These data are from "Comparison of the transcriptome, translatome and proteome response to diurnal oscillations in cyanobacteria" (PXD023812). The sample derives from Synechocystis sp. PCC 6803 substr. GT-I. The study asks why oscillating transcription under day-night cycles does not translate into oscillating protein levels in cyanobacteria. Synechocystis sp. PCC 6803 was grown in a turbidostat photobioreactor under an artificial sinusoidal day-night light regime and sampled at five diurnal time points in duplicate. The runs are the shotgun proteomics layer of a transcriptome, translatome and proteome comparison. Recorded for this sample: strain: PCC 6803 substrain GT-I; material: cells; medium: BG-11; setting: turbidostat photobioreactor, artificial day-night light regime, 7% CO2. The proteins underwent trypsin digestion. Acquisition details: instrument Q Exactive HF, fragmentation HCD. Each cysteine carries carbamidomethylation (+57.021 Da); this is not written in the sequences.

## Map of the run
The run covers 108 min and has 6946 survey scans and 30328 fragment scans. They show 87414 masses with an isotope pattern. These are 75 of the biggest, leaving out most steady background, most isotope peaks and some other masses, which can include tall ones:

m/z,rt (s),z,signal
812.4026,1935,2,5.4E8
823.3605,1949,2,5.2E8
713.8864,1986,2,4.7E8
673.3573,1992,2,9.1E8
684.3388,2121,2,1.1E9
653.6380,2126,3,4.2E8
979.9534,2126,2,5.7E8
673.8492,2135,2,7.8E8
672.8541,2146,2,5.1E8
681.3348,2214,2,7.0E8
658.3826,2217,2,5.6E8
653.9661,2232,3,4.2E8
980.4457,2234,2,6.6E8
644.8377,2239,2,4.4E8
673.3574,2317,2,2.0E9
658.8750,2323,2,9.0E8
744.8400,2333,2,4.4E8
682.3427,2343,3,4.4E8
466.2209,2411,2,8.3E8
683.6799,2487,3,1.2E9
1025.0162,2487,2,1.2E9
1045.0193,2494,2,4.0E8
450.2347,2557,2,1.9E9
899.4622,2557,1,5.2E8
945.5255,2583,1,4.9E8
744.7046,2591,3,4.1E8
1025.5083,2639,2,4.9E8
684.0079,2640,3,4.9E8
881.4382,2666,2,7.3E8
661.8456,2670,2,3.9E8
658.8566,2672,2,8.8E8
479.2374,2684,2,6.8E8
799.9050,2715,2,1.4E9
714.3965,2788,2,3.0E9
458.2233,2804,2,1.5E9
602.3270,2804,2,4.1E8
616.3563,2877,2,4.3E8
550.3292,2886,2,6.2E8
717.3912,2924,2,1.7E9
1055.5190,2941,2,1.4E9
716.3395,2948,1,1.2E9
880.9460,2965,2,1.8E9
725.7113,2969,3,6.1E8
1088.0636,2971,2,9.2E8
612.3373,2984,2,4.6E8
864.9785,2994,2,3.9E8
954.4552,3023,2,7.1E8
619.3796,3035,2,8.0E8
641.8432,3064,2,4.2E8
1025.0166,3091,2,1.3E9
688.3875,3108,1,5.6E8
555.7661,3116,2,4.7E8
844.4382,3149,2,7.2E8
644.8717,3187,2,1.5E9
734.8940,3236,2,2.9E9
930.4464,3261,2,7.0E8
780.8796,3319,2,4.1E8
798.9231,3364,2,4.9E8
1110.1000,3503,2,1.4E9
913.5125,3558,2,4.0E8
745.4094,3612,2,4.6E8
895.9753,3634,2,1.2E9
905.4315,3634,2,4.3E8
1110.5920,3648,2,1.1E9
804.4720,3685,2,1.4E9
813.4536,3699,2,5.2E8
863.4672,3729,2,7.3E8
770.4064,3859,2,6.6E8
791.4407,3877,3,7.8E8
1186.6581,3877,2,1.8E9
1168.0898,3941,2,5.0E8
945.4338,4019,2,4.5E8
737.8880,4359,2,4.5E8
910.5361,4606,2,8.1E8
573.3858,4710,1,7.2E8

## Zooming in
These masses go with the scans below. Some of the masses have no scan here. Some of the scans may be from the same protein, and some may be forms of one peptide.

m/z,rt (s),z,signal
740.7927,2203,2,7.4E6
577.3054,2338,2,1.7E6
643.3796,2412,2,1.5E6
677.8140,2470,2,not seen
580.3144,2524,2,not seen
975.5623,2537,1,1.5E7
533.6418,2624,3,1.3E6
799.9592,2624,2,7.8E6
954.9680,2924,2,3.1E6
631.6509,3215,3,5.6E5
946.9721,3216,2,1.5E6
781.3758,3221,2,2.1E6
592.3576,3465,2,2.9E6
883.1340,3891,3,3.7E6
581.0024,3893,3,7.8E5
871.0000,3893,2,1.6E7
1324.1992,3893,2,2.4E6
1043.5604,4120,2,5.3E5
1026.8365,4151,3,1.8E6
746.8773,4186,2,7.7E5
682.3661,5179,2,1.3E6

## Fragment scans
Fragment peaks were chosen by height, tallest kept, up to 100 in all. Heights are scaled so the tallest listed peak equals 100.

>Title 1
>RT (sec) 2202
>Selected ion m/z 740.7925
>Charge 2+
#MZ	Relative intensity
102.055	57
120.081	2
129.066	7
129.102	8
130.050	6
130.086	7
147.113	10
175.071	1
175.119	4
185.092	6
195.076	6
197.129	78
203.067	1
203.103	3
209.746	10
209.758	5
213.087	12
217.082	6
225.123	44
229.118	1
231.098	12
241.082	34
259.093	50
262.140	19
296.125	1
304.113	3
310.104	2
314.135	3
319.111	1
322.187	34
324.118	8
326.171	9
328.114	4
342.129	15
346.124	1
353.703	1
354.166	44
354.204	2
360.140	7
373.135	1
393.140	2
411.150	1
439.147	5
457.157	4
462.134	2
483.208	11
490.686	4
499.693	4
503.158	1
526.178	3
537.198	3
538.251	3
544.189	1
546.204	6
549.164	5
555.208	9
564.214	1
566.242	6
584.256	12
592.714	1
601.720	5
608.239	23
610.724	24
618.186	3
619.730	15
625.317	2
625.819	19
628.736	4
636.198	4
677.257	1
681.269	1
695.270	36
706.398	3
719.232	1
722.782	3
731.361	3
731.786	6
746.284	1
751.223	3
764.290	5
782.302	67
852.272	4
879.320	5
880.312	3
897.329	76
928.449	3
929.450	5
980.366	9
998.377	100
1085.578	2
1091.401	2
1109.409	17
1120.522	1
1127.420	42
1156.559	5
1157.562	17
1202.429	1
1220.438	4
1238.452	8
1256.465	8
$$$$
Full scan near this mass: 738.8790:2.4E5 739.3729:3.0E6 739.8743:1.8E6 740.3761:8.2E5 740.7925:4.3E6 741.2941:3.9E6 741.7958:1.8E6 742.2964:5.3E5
Assigned peaks: none
Assignment: unknown

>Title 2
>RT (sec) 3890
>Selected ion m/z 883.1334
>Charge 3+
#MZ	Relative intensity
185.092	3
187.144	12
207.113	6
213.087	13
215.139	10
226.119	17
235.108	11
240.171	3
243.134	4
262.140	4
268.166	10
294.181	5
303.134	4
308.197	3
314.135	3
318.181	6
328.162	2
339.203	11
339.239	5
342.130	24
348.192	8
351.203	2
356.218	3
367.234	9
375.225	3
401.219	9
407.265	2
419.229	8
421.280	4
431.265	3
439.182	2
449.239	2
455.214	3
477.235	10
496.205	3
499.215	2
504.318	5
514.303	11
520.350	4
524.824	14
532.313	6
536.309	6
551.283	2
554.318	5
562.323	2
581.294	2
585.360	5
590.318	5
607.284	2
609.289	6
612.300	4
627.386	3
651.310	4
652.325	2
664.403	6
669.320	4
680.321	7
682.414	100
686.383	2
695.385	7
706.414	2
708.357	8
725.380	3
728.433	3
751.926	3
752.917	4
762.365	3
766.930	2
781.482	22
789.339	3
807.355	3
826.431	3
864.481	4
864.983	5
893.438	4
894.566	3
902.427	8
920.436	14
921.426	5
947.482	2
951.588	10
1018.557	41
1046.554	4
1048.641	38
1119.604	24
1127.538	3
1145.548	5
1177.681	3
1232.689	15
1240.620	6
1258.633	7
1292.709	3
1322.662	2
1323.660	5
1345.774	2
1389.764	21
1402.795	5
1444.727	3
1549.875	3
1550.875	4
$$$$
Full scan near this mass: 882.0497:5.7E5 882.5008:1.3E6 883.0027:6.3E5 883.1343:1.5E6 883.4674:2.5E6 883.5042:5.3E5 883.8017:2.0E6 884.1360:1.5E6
Assigned peaks: 262.140: y2, 375.225: y3, 585.360: y5, 682.414: y6, 781.482: y7, 894.566: y8, 951.588: y9, 1048.641: y10, 524.824: y10++, 1177.681: y11, 1292.709: y12, 1389.764: y13, 695.385: y13++, 751.926: y14++, 864.481: y16++, 235.108: b2, 348.192: b3, 477.235: b4, 590.318: b5, 762.365: b7, 920.436: b9, 1145.548: b11, 1258.633: b12, 664.403: y6-H2O, 686.383: y13-H2O++, 902.427: b9-H2O, 1127.538: b11-H2O, 1240.620: b12-H2O, 207.113: a2, 449.239: a4, 562.323: a5, 185.092: internal-PD-CO, 213.087: internal-PD, 226.119: internal-PQ, 243.134: internal-IE, 268.166: internal-PGI, 308.197: internal-PPL, 339.203: internal-PQL, 342.130: internal-PDE, 356.218: internal-IEL, 367.234: internal-PGIV, 421.280: internal-PPLL, 439.182: internal-PDEP, 455.214: internal-LPDE, 496.205: internal-PDEPG, 536.309: internal-PPLLD, 551.283: internal-PQLPD, 609.289: internal-PDEPGI, 680.321: internal-PQLPDE, 864.983: y16++ isotope
Assignment: AYIELGDGTPQLPDEPGIVPPLLDK [very strong, 99%]
Source protein: Hydrogenase small subunit (hoxY, P74021)
Probably co-isolated: TIFGLLTPSQGEIIFK [z=2] - 215.139: b2, 294.181: y2, 407.265: y3, 419.229: b4, 520.350: y4, 532.313: b5, 706.414: y6, 1018.557: y9, 1119.604: y10, 1232.689: y11, 1345.774: y12, 1402.795: y13

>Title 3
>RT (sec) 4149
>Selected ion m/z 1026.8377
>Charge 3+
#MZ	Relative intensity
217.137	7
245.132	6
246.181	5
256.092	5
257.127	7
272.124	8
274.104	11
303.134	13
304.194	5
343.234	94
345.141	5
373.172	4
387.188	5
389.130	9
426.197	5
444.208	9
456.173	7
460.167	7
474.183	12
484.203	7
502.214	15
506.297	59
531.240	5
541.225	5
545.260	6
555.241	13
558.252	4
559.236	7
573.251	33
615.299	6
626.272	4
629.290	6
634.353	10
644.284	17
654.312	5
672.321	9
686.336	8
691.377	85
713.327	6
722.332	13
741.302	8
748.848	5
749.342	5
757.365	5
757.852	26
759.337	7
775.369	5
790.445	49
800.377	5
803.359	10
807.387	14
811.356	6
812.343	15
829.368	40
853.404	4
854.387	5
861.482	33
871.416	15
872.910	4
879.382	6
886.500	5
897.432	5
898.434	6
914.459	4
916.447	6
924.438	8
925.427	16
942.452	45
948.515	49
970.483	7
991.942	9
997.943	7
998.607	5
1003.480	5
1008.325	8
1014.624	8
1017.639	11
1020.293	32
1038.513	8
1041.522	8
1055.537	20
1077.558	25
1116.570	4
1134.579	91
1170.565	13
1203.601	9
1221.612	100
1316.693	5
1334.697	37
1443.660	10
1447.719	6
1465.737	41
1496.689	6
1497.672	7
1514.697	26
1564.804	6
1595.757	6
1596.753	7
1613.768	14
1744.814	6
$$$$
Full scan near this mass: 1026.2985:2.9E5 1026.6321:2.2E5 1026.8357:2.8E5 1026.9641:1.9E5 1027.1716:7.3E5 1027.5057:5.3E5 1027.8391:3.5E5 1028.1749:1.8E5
Assigned peaks: 246.181: y2, 343.234: y3, 506.297: y4, 634.353: y5, 691.377: y6, 790.445: y7, 861.482: y8, 948.515: y9, 1077.558: y10, 1134.579: y11, 1221.612: y12, 1334.697: y13, 1465.737: y14, 1564.804: y15, 272.124: b3, 474.183: b5, 573.251: b6, 644.284: b7, 829.368: b9, 942.452: b10, 1055.537: b11, 1170.565: b12, 1443.660: b15, 1514.697: b16, 1613.768: b17, 1744.814: b18, 1116.570: y11-H2O, 1203.601: y12-H2O, 1316.693: y13-H2O, 1447.719: y14-H2O, 1003.480: y20-H2O++, 456.173: b5-H2O, 555.241: b6-H2O, 626.272: b7-H2O, 741.302: b8-NH3, 811.356: b9-H2O, 812.343: b9-NH3, 924.438: b10-H2O, 925.427: b10-NH3, 1038.513: b11-NH3, 1496.689: b16-H2O, 1497.672: b16-NH3, 1595.757: b17-H2O, 545.260: a6, 914.459: a10, 217.137: internal-ML-CO, 245.132: internal-ML, 256.092: internal-ASD-H2O, 274.104: internal-ASD, 345.141: internal-GTDA, 373.172: internal-ASDV, 387.188: internal-LDGT, 389.130: internal-DGTD, 1596.753: b17-H2O isotope
Assignment: AEASDVANAILDGTDAVMLSGESAVGQYPVK [very strong, 99%]
Source protein: Pyruvate kinase 1 (pyk1, Q55863)

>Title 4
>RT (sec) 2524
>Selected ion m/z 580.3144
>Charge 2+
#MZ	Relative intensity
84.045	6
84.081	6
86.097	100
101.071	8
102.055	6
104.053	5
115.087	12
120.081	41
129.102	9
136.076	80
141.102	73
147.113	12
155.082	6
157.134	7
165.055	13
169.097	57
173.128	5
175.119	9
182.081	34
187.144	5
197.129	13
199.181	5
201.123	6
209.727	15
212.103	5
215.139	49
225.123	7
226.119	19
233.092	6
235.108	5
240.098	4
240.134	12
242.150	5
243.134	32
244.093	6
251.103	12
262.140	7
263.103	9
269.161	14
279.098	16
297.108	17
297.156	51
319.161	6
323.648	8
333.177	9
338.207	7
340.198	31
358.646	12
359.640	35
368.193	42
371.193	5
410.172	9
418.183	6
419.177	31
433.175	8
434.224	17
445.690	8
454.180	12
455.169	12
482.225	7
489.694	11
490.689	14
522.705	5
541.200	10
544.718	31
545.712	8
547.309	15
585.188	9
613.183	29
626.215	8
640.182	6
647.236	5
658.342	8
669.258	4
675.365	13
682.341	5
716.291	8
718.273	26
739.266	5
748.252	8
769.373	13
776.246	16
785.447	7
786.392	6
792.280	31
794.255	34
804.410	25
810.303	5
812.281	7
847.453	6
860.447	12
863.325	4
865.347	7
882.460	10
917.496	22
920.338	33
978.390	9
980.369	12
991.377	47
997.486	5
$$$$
Assigned peaks: 147.113: y1, 262.140: y2, 333.177: y3, 434.224: y4, 547.309: y5, 675.365: y6, 804.410: y7, 917.496: y8, 243.134: b2, 129.102: y1-H2O, 658.342: y6-NH3, 786.392: y7-H2O, 225.123: b2-H2O, 338.207: b3-H2O, 102.055: a1, 215.139: a2, 371.193: internal-LEQ, 84.045: immonium E-H2O, 84.081: immonium K-NH3, 86.097: immonium L/I, 101.071: immonium Q
Assignment: ELLEQLTADK [very strong, 99%]
Source protein: PatA subfamily (slr1594, P72972)
Probably co-isolated: YDLSSIYGDK [z=2] - 279.098: b2, 319.161: y3, 482.225: y4, 682.341: y6, 769.373: y7, 882.460: y8, 997.486: y9

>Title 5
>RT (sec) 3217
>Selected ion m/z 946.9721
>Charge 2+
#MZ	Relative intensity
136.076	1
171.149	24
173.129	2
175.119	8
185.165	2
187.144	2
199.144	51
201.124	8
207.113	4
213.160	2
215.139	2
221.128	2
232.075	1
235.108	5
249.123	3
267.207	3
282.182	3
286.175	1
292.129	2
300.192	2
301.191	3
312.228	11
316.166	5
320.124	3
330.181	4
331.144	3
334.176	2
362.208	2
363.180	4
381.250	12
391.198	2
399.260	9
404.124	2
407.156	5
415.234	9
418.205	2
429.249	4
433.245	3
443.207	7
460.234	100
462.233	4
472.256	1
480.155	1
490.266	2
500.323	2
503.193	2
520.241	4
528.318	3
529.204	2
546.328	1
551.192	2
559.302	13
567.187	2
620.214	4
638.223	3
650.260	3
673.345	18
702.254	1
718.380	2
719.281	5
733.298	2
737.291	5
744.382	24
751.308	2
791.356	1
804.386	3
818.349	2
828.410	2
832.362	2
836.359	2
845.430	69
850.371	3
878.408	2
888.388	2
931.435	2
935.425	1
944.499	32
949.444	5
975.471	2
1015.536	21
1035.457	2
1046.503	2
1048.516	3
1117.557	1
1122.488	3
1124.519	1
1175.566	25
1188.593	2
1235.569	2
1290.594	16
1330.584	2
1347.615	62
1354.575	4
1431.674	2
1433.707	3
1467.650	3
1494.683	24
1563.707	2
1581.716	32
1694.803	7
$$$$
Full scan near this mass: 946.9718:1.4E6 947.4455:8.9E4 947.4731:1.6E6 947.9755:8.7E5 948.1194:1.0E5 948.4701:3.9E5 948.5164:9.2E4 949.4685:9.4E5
Assigned peaks: 175.119: y1, 363.180: y3, 460.234: y4, 559.302: y5, 673.345: y6, 744.382: y7, 845.430: y8, 944.499: y9, 1015.536: y10, 1175.566: y11, 1290.594: y12, 1347.615: y13, 1494.683: y14, 1581.716: y15, 791.356: y15++, 1694.803: y16, 199.144: b2, 312.228: b3, 399.260: b4, 546.328: b5, 718.380: b7, 878.408: b8, 949.444: b9, 1048.516: b10, 1433.707: b14, 443.207: y4-NH3, 828.410: y8-NH3, 1330.584: y13-NH3, 1563.707: y15-H2O, 381.250: b4-H2O, 528.318: b5-H2O, 931.435: b9-H2O, 171.149: a2, 173.129: internal-IS-CO, 185.165: internal-VI-CO, 201.124: internal-IS, 207.113: internal-SF-CO, 213.160: internal-VI, 232.075: internal-CA, 235.108: internal-SF, 282.182: internal-VIS-H2O, 292.129: internal-SFG, 300.192: internal-VIS, 320.124: internal-FGD, 331.144: internal-CAV, 404.124: internal-GDCA, 407.156: internal-SFGD, 480.155: internal-FGDC
Assignment: VVISFGDCAVTANVPGMR [very strong, 99%]
Source protein: Hydrogenase small subunit (hoxY, P74021)

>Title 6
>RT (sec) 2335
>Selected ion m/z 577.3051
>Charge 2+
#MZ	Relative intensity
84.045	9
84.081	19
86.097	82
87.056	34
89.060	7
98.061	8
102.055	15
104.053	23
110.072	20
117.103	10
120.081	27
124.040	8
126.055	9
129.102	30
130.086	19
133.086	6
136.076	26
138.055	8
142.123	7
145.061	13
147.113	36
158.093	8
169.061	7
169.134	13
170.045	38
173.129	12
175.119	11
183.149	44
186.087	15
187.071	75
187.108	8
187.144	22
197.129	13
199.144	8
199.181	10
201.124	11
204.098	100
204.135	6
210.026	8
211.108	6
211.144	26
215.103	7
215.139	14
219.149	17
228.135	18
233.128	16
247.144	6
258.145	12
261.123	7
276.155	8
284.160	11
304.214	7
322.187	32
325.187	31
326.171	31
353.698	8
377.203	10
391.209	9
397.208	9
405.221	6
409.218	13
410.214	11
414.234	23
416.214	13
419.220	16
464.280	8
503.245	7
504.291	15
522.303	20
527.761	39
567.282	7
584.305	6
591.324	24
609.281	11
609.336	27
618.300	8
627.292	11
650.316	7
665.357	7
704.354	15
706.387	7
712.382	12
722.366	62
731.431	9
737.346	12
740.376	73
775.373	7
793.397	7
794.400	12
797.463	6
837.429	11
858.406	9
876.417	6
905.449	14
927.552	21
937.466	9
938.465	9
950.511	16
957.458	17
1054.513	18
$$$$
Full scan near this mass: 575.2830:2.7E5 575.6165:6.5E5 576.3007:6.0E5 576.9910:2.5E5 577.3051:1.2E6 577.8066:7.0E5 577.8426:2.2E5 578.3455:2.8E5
Assigned peaks: 204.098: y2, 414.234: y4, 322.187: b3, 409.218: b4, 522.303: b5, 609.336: b6, 740.376: b7, 837.429: b8, 419.220: b8++, 950.511: b9, 186.087: y2-H2O, 187.071: y2-NH3, 397.208: y4-NH3, 391.209: b4-H2O, 504.291: b5-H2O, 591.324: b6-H2O, 722.366: b7-H2O, 410.214: b8-H2O++, 712.382: a7, 325.187: internal-PIN, 86.097: immonium L/I, 87.056: immonium N, 104.053: immonium M, 110.072: immonium H
Assignment: IAHSLSMPINA [very strong, 99%]
Source protein: Slr0948 protein (slr0948, P74315)
Probably co-isolated: LTSLSFSPDGK [z=2] - 147.113: y1, 204.135: y2, 215.139: b2, 416.214: y4, 503.245: y5, 650.316: y6, 737.346: y7, 937.466: y9

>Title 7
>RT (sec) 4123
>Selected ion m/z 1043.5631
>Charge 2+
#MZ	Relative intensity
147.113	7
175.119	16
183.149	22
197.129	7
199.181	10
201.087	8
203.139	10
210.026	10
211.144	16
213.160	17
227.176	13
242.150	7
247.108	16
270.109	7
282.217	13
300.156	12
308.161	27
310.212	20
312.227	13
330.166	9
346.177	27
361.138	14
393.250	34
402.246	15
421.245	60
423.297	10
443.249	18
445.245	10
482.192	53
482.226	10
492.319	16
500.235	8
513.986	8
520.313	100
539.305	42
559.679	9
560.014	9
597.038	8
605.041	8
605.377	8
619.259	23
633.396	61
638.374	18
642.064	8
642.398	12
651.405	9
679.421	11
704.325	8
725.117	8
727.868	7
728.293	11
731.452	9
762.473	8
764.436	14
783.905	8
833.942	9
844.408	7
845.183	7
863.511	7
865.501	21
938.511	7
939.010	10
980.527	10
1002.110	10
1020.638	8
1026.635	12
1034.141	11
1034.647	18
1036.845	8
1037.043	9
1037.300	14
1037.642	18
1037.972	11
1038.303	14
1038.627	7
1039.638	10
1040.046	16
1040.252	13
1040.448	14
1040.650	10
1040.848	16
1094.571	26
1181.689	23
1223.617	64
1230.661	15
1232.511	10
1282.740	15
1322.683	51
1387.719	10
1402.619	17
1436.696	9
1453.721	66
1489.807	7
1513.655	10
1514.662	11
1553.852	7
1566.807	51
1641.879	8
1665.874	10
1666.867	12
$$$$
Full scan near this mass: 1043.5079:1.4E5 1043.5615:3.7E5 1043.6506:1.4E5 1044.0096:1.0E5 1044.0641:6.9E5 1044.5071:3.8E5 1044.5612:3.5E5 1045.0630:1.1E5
Assigned peaks: 175.119: y1, 402.246: y3, 539.305: y4, 638.374: y5, 865.501: y7, 980.527: y8, 1094.571: y9, 1223.617: y10, 1322.683: y11, 1453.721: y12, 1566.807: y13, 783.905: y13++, 1665.874: y14, 938.511: y16++, 308.161: b3, 421.245: b4, 520.313: b5, 633.396: b6, 764.436: b7, 863.511: b8, 1436.696: y12-NH3, 1666.867: b15-H2O, 833.942: b15-H2O++, 393.250: a4, 492.319: a5, 183.149: internal-PI-CO, 197.129: internal-VP, 211.144: internal-PI, 213.160: internal-IV, 310.212: internal-VPI, 423.297: internal-PIVL, 939.010: y16++ isotope
Assignment: (pyro)-QVPIVLMVENDNLVHNIR [very strong, 99%]
Source protein: PatA subfamily (slr1594, P72972)
Probably co-isolated: ILTDIQGIEDFLGDM(ox)DFK [z=2] - 147.113: y1, 227.176: b2, 443.249: b4, 728.293: y6, 1232.511: y10, 1402.619: y12

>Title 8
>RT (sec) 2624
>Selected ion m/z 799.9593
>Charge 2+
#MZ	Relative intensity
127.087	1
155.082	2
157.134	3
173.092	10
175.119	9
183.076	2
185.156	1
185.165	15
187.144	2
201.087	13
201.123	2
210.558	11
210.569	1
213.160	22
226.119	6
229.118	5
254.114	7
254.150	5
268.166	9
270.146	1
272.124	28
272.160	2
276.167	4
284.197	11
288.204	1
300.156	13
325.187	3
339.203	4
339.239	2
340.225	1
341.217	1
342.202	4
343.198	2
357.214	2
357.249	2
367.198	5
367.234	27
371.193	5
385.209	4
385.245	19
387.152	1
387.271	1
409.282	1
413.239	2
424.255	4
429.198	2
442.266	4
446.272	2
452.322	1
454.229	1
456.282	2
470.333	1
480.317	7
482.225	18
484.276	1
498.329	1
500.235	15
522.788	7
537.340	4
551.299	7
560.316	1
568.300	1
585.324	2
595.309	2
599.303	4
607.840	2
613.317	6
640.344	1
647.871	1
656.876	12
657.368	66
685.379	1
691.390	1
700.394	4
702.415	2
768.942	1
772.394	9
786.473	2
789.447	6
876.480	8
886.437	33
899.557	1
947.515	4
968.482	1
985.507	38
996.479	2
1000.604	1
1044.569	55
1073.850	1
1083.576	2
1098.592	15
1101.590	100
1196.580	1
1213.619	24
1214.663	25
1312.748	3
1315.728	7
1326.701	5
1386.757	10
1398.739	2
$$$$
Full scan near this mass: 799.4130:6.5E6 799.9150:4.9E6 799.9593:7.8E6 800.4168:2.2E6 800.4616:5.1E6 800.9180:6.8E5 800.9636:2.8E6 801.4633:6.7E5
Assigned peaks: 175.119: y1, 288.204: y2, 387.271: y3, 702.415: y6, 789.447: y7, 876.480: y8, 947.515: y9, 1044.569: y10, 522.788: y10++, 1101.590: y11, 551.299: y11++, 607.840: y12++, 1315.728: y13, 1386.757: y14, 213.160: b2, 284.197: b3, 385.245: b4, 498.329: b5, 1083.576: y11-H2O, 367.234: b4-H2O, 480.317: b5-H2O, 537.340: b6-H2O, 185.165: a2, 357.249: a4, 470.333: a5, 127.087: internal-GP-CO, 155.082: internal-GP, 173.092: internal-AT, 201.123: internal-VE-CO, 226.119: internal-GPA, 229.118: internal-VE, 254.150: internal-VAT-H2O, 268.166: internal-IGP, 272.160: internal-VAT, 339.203: internal-IGPA, 342.202: internal-EVI, 343.198: internal-ATIG
Assignment: IVATIGPASSSVEVIR [very strong, 99%]
Source protein: Pyruvate kinase 1 (pyk1, Q55863)
Probably co-isolated: EAALDIVNDPNGITR [z=2] - 201.087: b2, 272.124: b3, 276.167: y2, 385.209: b4, 446.272: y4, 500.235: b5, 560.316: y5, 613.317: b6, 657.368: y6, 772.394: y7, 886.437: y8, 985.507: y9, 1098.592: y10, 1213.619: y11, 1326.701: y12

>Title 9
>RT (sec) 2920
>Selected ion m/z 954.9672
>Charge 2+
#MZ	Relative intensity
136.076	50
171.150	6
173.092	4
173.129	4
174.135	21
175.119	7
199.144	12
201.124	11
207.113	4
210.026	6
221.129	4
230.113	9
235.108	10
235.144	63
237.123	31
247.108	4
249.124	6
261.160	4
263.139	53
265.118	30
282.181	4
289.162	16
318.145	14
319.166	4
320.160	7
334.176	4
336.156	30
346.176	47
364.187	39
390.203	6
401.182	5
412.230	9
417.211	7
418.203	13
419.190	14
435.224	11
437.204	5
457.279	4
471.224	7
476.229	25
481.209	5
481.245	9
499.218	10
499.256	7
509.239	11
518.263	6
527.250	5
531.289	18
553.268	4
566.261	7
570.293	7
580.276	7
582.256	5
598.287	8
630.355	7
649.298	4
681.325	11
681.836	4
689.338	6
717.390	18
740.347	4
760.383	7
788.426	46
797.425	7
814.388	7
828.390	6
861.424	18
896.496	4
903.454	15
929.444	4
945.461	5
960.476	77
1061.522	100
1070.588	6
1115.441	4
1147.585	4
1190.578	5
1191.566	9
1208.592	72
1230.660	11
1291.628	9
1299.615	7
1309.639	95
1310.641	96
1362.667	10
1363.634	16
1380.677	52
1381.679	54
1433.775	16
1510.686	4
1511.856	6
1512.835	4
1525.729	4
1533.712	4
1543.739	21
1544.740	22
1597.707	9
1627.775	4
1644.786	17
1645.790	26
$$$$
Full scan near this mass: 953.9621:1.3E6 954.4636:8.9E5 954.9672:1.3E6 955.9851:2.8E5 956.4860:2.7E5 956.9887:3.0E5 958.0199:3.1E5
Compared with scan 5, this peptide measures about 15.99 Da heavier. Recurring here: that scan's b2 and y1. Moved by the same mass: that scan's y4 to 476.229, y6 to 689.338, y7 to 760.383, y8 to 861.424, y9 to 960.476.
Assigned peaks: 175.119: y1, 476.229: y4, 689.338: y6, 760.383: y7, 861.424: y8, 960.476: y9, 1191.566: y11, 1363.634: y13, 1510.686: y14, 1597.707: y15, 199.144: b2, 412.230: y4-CH4SO, 797.425: y8-CH4SO, 896.496: y9-CH4SO, 1299.615: y13-CH4SO, 1533.712: y15-CH4SO, 171.150: a2
Assignment: VVISFGDCAVTANVPGM(ox)R [strong, 90%]
Source protein: Hydrogenase small subunit (hoxY, P74021)
Probably co-isolated: YVTYATFTGDASVLEDR [z=2] - 263.139: b2, 364.187: b3, 419.190: y3, 527.250: b4, 598.287: b5

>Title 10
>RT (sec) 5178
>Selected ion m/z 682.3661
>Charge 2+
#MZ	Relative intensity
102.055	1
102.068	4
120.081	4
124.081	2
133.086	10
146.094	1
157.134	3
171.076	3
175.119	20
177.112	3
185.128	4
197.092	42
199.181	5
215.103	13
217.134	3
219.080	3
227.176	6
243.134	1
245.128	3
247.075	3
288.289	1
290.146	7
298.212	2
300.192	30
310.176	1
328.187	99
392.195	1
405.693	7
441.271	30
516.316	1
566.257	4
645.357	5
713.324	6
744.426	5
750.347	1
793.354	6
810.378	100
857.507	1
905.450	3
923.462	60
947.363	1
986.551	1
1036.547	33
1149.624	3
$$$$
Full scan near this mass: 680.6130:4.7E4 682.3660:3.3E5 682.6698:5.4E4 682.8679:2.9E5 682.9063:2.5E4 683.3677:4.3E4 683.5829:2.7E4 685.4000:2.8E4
Assigned peaks: 175.119: y1, 290.146: y2, 566.257: y4, 713.324: y5, 810.378: y6, 405.693: y6++, 923.462: y7, 1036.547: y8, 1149.624: y9, 215.103: b2, 328.187: b3, 441.271: b4, 793.354: y6-NH3, 905.450: y7-H2O, 197.092: b2-H2O, 310.176: b3-H2O, 300.192: a3, 157.134: internal-AL-CO, 185.128: internal-AL, 199.181: internal-LI-CO, 217.134: internal-PF-CO, 227.176: internal-LI, 245.128: internal-PF, 298.212: internal-ALI, 392.195: internal-PFF, 102.055: immonium E, 120.081: immonium F
Assignment: (ac)-TALILPFFEDR [very strong, 99%]
Source protein: PatA subfamily (slr1594, P72972)

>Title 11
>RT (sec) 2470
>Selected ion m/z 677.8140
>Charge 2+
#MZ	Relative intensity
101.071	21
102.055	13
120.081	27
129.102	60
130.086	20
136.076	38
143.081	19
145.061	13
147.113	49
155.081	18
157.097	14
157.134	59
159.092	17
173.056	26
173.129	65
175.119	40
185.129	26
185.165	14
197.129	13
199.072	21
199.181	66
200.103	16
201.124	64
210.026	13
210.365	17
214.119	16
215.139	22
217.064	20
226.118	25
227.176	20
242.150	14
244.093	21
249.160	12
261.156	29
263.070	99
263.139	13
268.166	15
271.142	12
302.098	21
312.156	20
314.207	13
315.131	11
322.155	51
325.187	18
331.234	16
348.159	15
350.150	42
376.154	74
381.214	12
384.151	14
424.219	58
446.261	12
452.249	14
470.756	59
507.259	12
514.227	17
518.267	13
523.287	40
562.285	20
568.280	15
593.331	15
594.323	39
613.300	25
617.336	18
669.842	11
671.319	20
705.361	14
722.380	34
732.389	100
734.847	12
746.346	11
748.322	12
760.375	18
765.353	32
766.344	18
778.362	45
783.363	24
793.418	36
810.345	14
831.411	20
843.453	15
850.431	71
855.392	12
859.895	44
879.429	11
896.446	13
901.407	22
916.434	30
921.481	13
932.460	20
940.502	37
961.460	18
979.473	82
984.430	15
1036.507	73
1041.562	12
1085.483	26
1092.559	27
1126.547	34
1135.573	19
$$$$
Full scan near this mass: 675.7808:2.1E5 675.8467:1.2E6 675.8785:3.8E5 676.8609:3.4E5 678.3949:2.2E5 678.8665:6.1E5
Assigned peaks: 147.113: y1, 331.234: y3, 446.261: y4, 593.331: y5, 850.431: y8, 979.473: y9, 1092.559: y10, 263.070: b2, 376.154: b3, 129.102: y1-H2O, 130.086: y1-NH3, 314.207: y3-NH3, 961.460: y9-H2O, 199.072: b2-CH4SO, 312.156: b3-CH4SO, 348.159: a3, 102.055: immonium E, 120.081: immonium F
Assignment: M(ox)DIEGAEFDAIK [very strong, 99%]
Source protein: Sll1530 protein (sll1530, P74357)

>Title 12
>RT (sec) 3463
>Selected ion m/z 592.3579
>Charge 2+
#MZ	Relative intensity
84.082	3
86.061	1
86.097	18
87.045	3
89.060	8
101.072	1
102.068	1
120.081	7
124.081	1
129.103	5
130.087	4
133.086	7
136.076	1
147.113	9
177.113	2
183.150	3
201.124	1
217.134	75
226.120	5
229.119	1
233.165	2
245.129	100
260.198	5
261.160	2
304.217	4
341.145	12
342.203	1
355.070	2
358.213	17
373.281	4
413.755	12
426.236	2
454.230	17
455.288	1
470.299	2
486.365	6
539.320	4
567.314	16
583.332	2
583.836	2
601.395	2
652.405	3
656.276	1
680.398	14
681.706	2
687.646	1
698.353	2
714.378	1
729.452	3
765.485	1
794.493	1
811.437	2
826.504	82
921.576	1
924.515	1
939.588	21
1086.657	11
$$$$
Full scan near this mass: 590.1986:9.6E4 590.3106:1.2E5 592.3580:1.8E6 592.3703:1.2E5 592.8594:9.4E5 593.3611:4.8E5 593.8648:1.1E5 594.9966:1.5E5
Assigned peaks: 147.113: y1, 260.198: y2, 373.281: y3, 486.365: y4, 601.395: y5, 729.452: y6, 826.504: y7, 413.755: y7++, 939.588: y8, 470.299: y8++, 1086.657: y9, 245.129: b2, 358.213: b3, 698.353: b6, 811.437: b7, 924.515: b8, 129.103: y1-H2O, 130.087: y1-NH3, 921.576: y8-H2O, 217.134: a2, 201.124: internal-DL-CO, 226.120: internal-PQ, 229.119: internal-DL, 233.165: internal-FL-CO, 261.160: internal-FL, 341.145: internal-PQD, 342.203: internal-DLL, 454.230: internal-LPQD, 455.288: internal-DLLL, 567.314: internal-PQDLL, 680.398: internal-PQDLLL, 84.082: immonium K-NH3, 86.097: immonium L/I, 101.072: immonium Q, 120.081: immonium F
Assignment: PFLPQDLLLK [very strong, 99%]
Source protein: PatA subfamily (slr1594, P72972)

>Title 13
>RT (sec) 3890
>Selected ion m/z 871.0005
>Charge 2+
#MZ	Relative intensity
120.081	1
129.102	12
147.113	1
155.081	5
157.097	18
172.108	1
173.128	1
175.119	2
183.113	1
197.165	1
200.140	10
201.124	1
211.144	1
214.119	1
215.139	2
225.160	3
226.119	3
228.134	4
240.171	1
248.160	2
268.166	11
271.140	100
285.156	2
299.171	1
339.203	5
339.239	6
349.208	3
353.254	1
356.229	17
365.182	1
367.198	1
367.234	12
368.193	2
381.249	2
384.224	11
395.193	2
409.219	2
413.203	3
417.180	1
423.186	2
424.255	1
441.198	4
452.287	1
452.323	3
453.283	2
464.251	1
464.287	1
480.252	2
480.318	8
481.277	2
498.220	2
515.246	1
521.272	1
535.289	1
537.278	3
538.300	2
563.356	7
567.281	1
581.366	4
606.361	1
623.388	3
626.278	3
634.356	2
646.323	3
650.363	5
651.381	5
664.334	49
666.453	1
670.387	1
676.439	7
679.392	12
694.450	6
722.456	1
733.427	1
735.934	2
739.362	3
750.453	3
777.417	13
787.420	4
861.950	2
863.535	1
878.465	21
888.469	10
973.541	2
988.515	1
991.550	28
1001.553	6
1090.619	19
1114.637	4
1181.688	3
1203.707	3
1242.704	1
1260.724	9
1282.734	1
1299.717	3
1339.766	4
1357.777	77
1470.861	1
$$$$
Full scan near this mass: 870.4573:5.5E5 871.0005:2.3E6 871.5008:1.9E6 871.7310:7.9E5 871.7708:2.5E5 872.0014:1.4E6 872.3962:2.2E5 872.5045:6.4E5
Assigned peaks: 147.113: y1, 248.160: y2, 349.208: y3, 480.252: y4, 567.281: y5, 664.334: y6, 777.417: y7, 878.465: y8, 991.550: y9, 1090.619: y10, 1203.707: y11, 1260.724: y12, 1357.777: y13, 679.392: y13++, 1470.861: y14, 735.934: y14++, 157.097: b2, 271.140: b3, 384.224: b4, 481.277: b5, 538.300: b6, 651.381: b7, 750.453: b8, 863.535: b9, 646.323: y6-H2O, 973.541: y9-H2O, 1242.704: y12-H2O, 1339.766: y13-H2O, 670.387: y13-H2O++, 367.198: b4-NH3, 464.251: b5-NH3, 521.272: b6-NH3, 634.356: b7-NH3, 733.427: b8-NH3, 129.102: a2, 356.229: a4, 453.283: a5, 623.388: a7, 722.456: a8, 155.081: internal-PG, 200.140: internal-NL-CO, 211.144: internal-LP, 214.119: internal-VN, 215.139: internal-LT, 228.134: internal-NL, 268.166: internal-LPG, 367.234: internal-PGLV, 381.249: internal-LPGL, 417.180: internal-PSMT, 424.255: internal-VNLP, 480.318: internal-PGLVL, 581.366: internal-PGLVLT
Assignment: GVNLPGLVLTLPSMTTK [very strong, 99%]
Source protein: Pyruvate kinase 1 (pyk1, Q55863)

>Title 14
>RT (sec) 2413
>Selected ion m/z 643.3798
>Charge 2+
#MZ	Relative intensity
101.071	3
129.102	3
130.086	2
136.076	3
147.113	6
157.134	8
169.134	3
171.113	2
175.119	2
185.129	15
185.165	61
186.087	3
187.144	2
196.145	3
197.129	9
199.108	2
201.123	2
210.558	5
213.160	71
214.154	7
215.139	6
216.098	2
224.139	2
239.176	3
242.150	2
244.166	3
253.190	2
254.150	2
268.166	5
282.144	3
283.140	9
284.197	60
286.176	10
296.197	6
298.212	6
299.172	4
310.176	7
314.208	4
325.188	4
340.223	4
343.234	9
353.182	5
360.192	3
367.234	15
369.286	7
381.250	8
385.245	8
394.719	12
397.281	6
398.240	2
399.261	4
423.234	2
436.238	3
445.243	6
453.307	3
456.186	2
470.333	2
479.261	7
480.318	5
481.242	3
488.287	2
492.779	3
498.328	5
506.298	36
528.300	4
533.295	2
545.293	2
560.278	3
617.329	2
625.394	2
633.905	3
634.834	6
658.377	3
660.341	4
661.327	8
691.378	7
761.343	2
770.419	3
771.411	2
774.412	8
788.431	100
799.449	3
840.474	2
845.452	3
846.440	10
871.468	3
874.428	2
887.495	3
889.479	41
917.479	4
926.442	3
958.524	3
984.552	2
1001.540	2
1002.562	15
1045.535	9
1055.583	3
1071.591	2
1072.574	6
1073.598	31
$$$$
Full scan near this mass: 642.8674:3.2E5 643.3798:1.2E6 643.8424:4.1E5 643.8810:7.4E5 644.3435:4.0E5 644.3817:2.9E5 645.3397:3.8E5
Assigned peaks: 147.113: y1, 310.176: y2, 506.298: y4, 691.378: y6, 788.431: y7, 394.719: y7++, 889.479: y8, 445.243: y8++, 1002.562: y9, 1073.598: y10, 213.160: b2, 284.197: b3, 397.281: b4, 498.328: b5, 129.102: y1-H2O, 130.086: y1-NH3, 488.287: y4-H2O, 617.329: y5-NH3, 771.411: y7-NH3, 871.468: y8-H2O, 436.238: y8-H2O++, 984.552: y9-H2O, 492.779: y9-H2O++, 1055.583: y10-H2O, 528.300: y10-H2O++, 480.318: b5-H2O, 185.165: a2, 369.286: a4, 470.333: a5, 157.134: internal-LA-CO, 169.134: internal-PV-CO, 171.113: internal-TP-CO, 185.129: internal-LA, 186.087: internal-GQ, 187.144: internal-LT-CO, 197.129: internal-PV, 199.108: internal-TP, 215.139: internal-LT, 268.166: internal-ALT-H2O, 283.140: internal-PGQ, 286.176: internal-ALT, 298.212: internal-LAL, 325.188: internal-QPV, 360.192: internal-PVY, 399.261: internal-LALT, 479.261: internal-PGQPV, 101.071: immonium Q, 136.076: immonium Y
Assignment: VLALTPGQPVYK [very strong, 99%]
Source protein: Circadian input-output histidine kinase CikA (sll1672, P72791)

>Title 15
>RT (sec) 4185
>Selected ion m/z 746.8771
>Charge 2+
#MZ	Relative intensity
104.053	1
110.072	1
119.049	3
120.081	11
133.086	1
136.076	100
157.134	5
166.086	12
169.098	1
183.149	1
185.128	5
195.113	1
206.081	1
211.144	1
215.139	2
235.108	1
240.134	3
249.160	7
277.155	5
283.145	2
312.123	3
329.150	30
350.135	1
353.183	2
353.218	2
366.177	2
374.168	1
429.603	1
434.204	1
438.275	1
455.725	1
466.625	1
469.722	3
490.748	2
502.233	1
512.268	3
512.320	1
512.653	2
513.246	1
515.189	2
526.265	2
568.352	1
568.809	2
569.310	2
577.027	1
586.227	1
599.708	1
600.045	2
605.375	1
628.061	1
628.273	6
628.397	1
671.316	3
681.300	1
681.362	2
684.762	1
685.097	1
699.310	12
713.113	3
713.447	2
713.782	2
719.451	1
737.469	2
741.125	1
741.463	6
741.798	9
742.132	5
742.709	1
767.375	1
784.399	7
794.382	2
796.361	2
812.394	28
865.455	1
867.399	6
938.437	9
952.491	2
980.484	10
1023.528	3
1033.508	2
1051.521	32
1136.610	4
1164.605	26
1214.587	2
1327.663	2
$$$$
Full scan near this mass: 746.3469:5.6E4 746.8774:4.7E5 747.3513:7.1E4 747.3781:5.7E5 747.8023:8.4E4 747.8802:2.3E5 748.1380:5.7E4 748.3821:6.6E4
Assigned peaks: 166.086: y1, 329.150: y2, 681.362: y6, 185.128: b2, 699.310: b6, 812.394: b7, 980.484: b9, 490.748: b9++, 1051.521: b10, 526.265: b10++, 1164.605: b11, 1327.663: b12, 681.300: b6-H2O, 794.382: b7-H2O, 1033.508: b10-H2O, 157.134: a2, 671.316: a6, 784.399: a7, 952.491: a9, 1023.528: a10, 1136.610: a11, 169.098: internal-PA, 183.149: internal-LP-CO, 211.144: internal-LP, 240.134: internal-PAA, 249.160: internal-LY-CO, 277.155: internal-LY, 353.218: internal-LPAA, 366.177: internal-DHL, 513.246: internal-FDHL, 515.189: internal-N(deam)FDH, 110.072: immonium H, 120.081: immonium F, 136.076: immonium Y
Assignment: IAN(deam)FDHLPAALYF [strong, 95%]
Source protein: Sll1530 protein (sll1530, P74357)

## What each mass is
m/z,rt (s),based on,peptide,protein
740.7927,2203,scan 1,no label,-
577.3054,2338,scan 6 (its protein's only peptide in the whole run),IAHSLSMPINA,Slr0948 protein (P74315) (rests on one peptide)
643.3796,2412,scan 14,VLALTPGQPVYK,Circadian input-output histidine kinase CikA (P72791)
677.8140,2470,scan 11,M(ox)DIEGAEFDAIK,Sll1530 protein (P74357)
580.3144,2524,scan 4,ELLEQLTADK,PatA subfamily (P72972)
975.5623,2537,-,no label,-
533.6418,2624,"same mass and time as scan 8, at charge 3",IVATIGPASSSVEVIR,pyk1
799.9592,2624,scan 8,IVATIGPASSSVEVIR,pyk1
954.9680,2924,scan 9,VVISFGDCAVTANVPGM(ox)R,hoxY
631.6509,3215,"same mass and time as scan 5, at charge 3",VVISFGDCAVTANVPGMR,hoxY
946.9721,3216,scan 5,VVISFGDCAVTANVPGMR,hoxY
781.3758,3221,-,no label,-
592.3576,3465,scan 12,PFLPQDLLLK,PatA subfamily (P72972)
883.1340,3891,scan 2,AYIELGDGTPQLPDEPGIVPPLLDK,hoxY
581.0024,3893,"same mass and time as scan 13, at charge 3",GVNLPGLVLTLPSMTTK,pyk1
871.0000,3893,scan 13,GVNLPGLVLTLPSMTTK,pyk1
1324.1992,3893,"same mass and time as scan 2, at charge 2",AYIELGDGTPQLPDEPGIVPPLLDK,hoxY
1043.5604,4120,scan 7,(pyro)-QVPIVLMVENDNLVHNIR,PatA subfamily (P72972)
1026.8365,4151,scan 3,AEASDVANAILDGTDAVMLSGESAVGQYPVK,pyk1
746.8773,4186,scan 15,IAN(deam)FDHLPAALYF,Sll1530 protein (P74357)
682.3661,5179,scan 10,(ac)-TALILPFFEDR,PatA subfamily (P72972)

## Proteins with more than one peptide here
- Scans 2, 5 and 9: 2 peptides of Hydrogenase small subunit (hoxY, P74021). These scans cover residues 80-97 and 110-134 of its 182 residues.
- Scans 3, 8 and 13: 3 peptides of Pyruvate kinase 1 (pyk1, Q55863). These scans cover residues 20-35, 170-186 and 306-336 of its 483 residues.
- Scans 4, 7, 10 and 12: 4 peptides of PatA subfamily (slr1594, P72972). These scans cover residues 2-12, 38-47, 345-362 and 375-384 of its 395 residues.
- Scans 11 and 15: 2 peptides of Sll1530 protein (sll1530, P74357). These scans cover residues 175-186 and 374-386 of its 386 residues.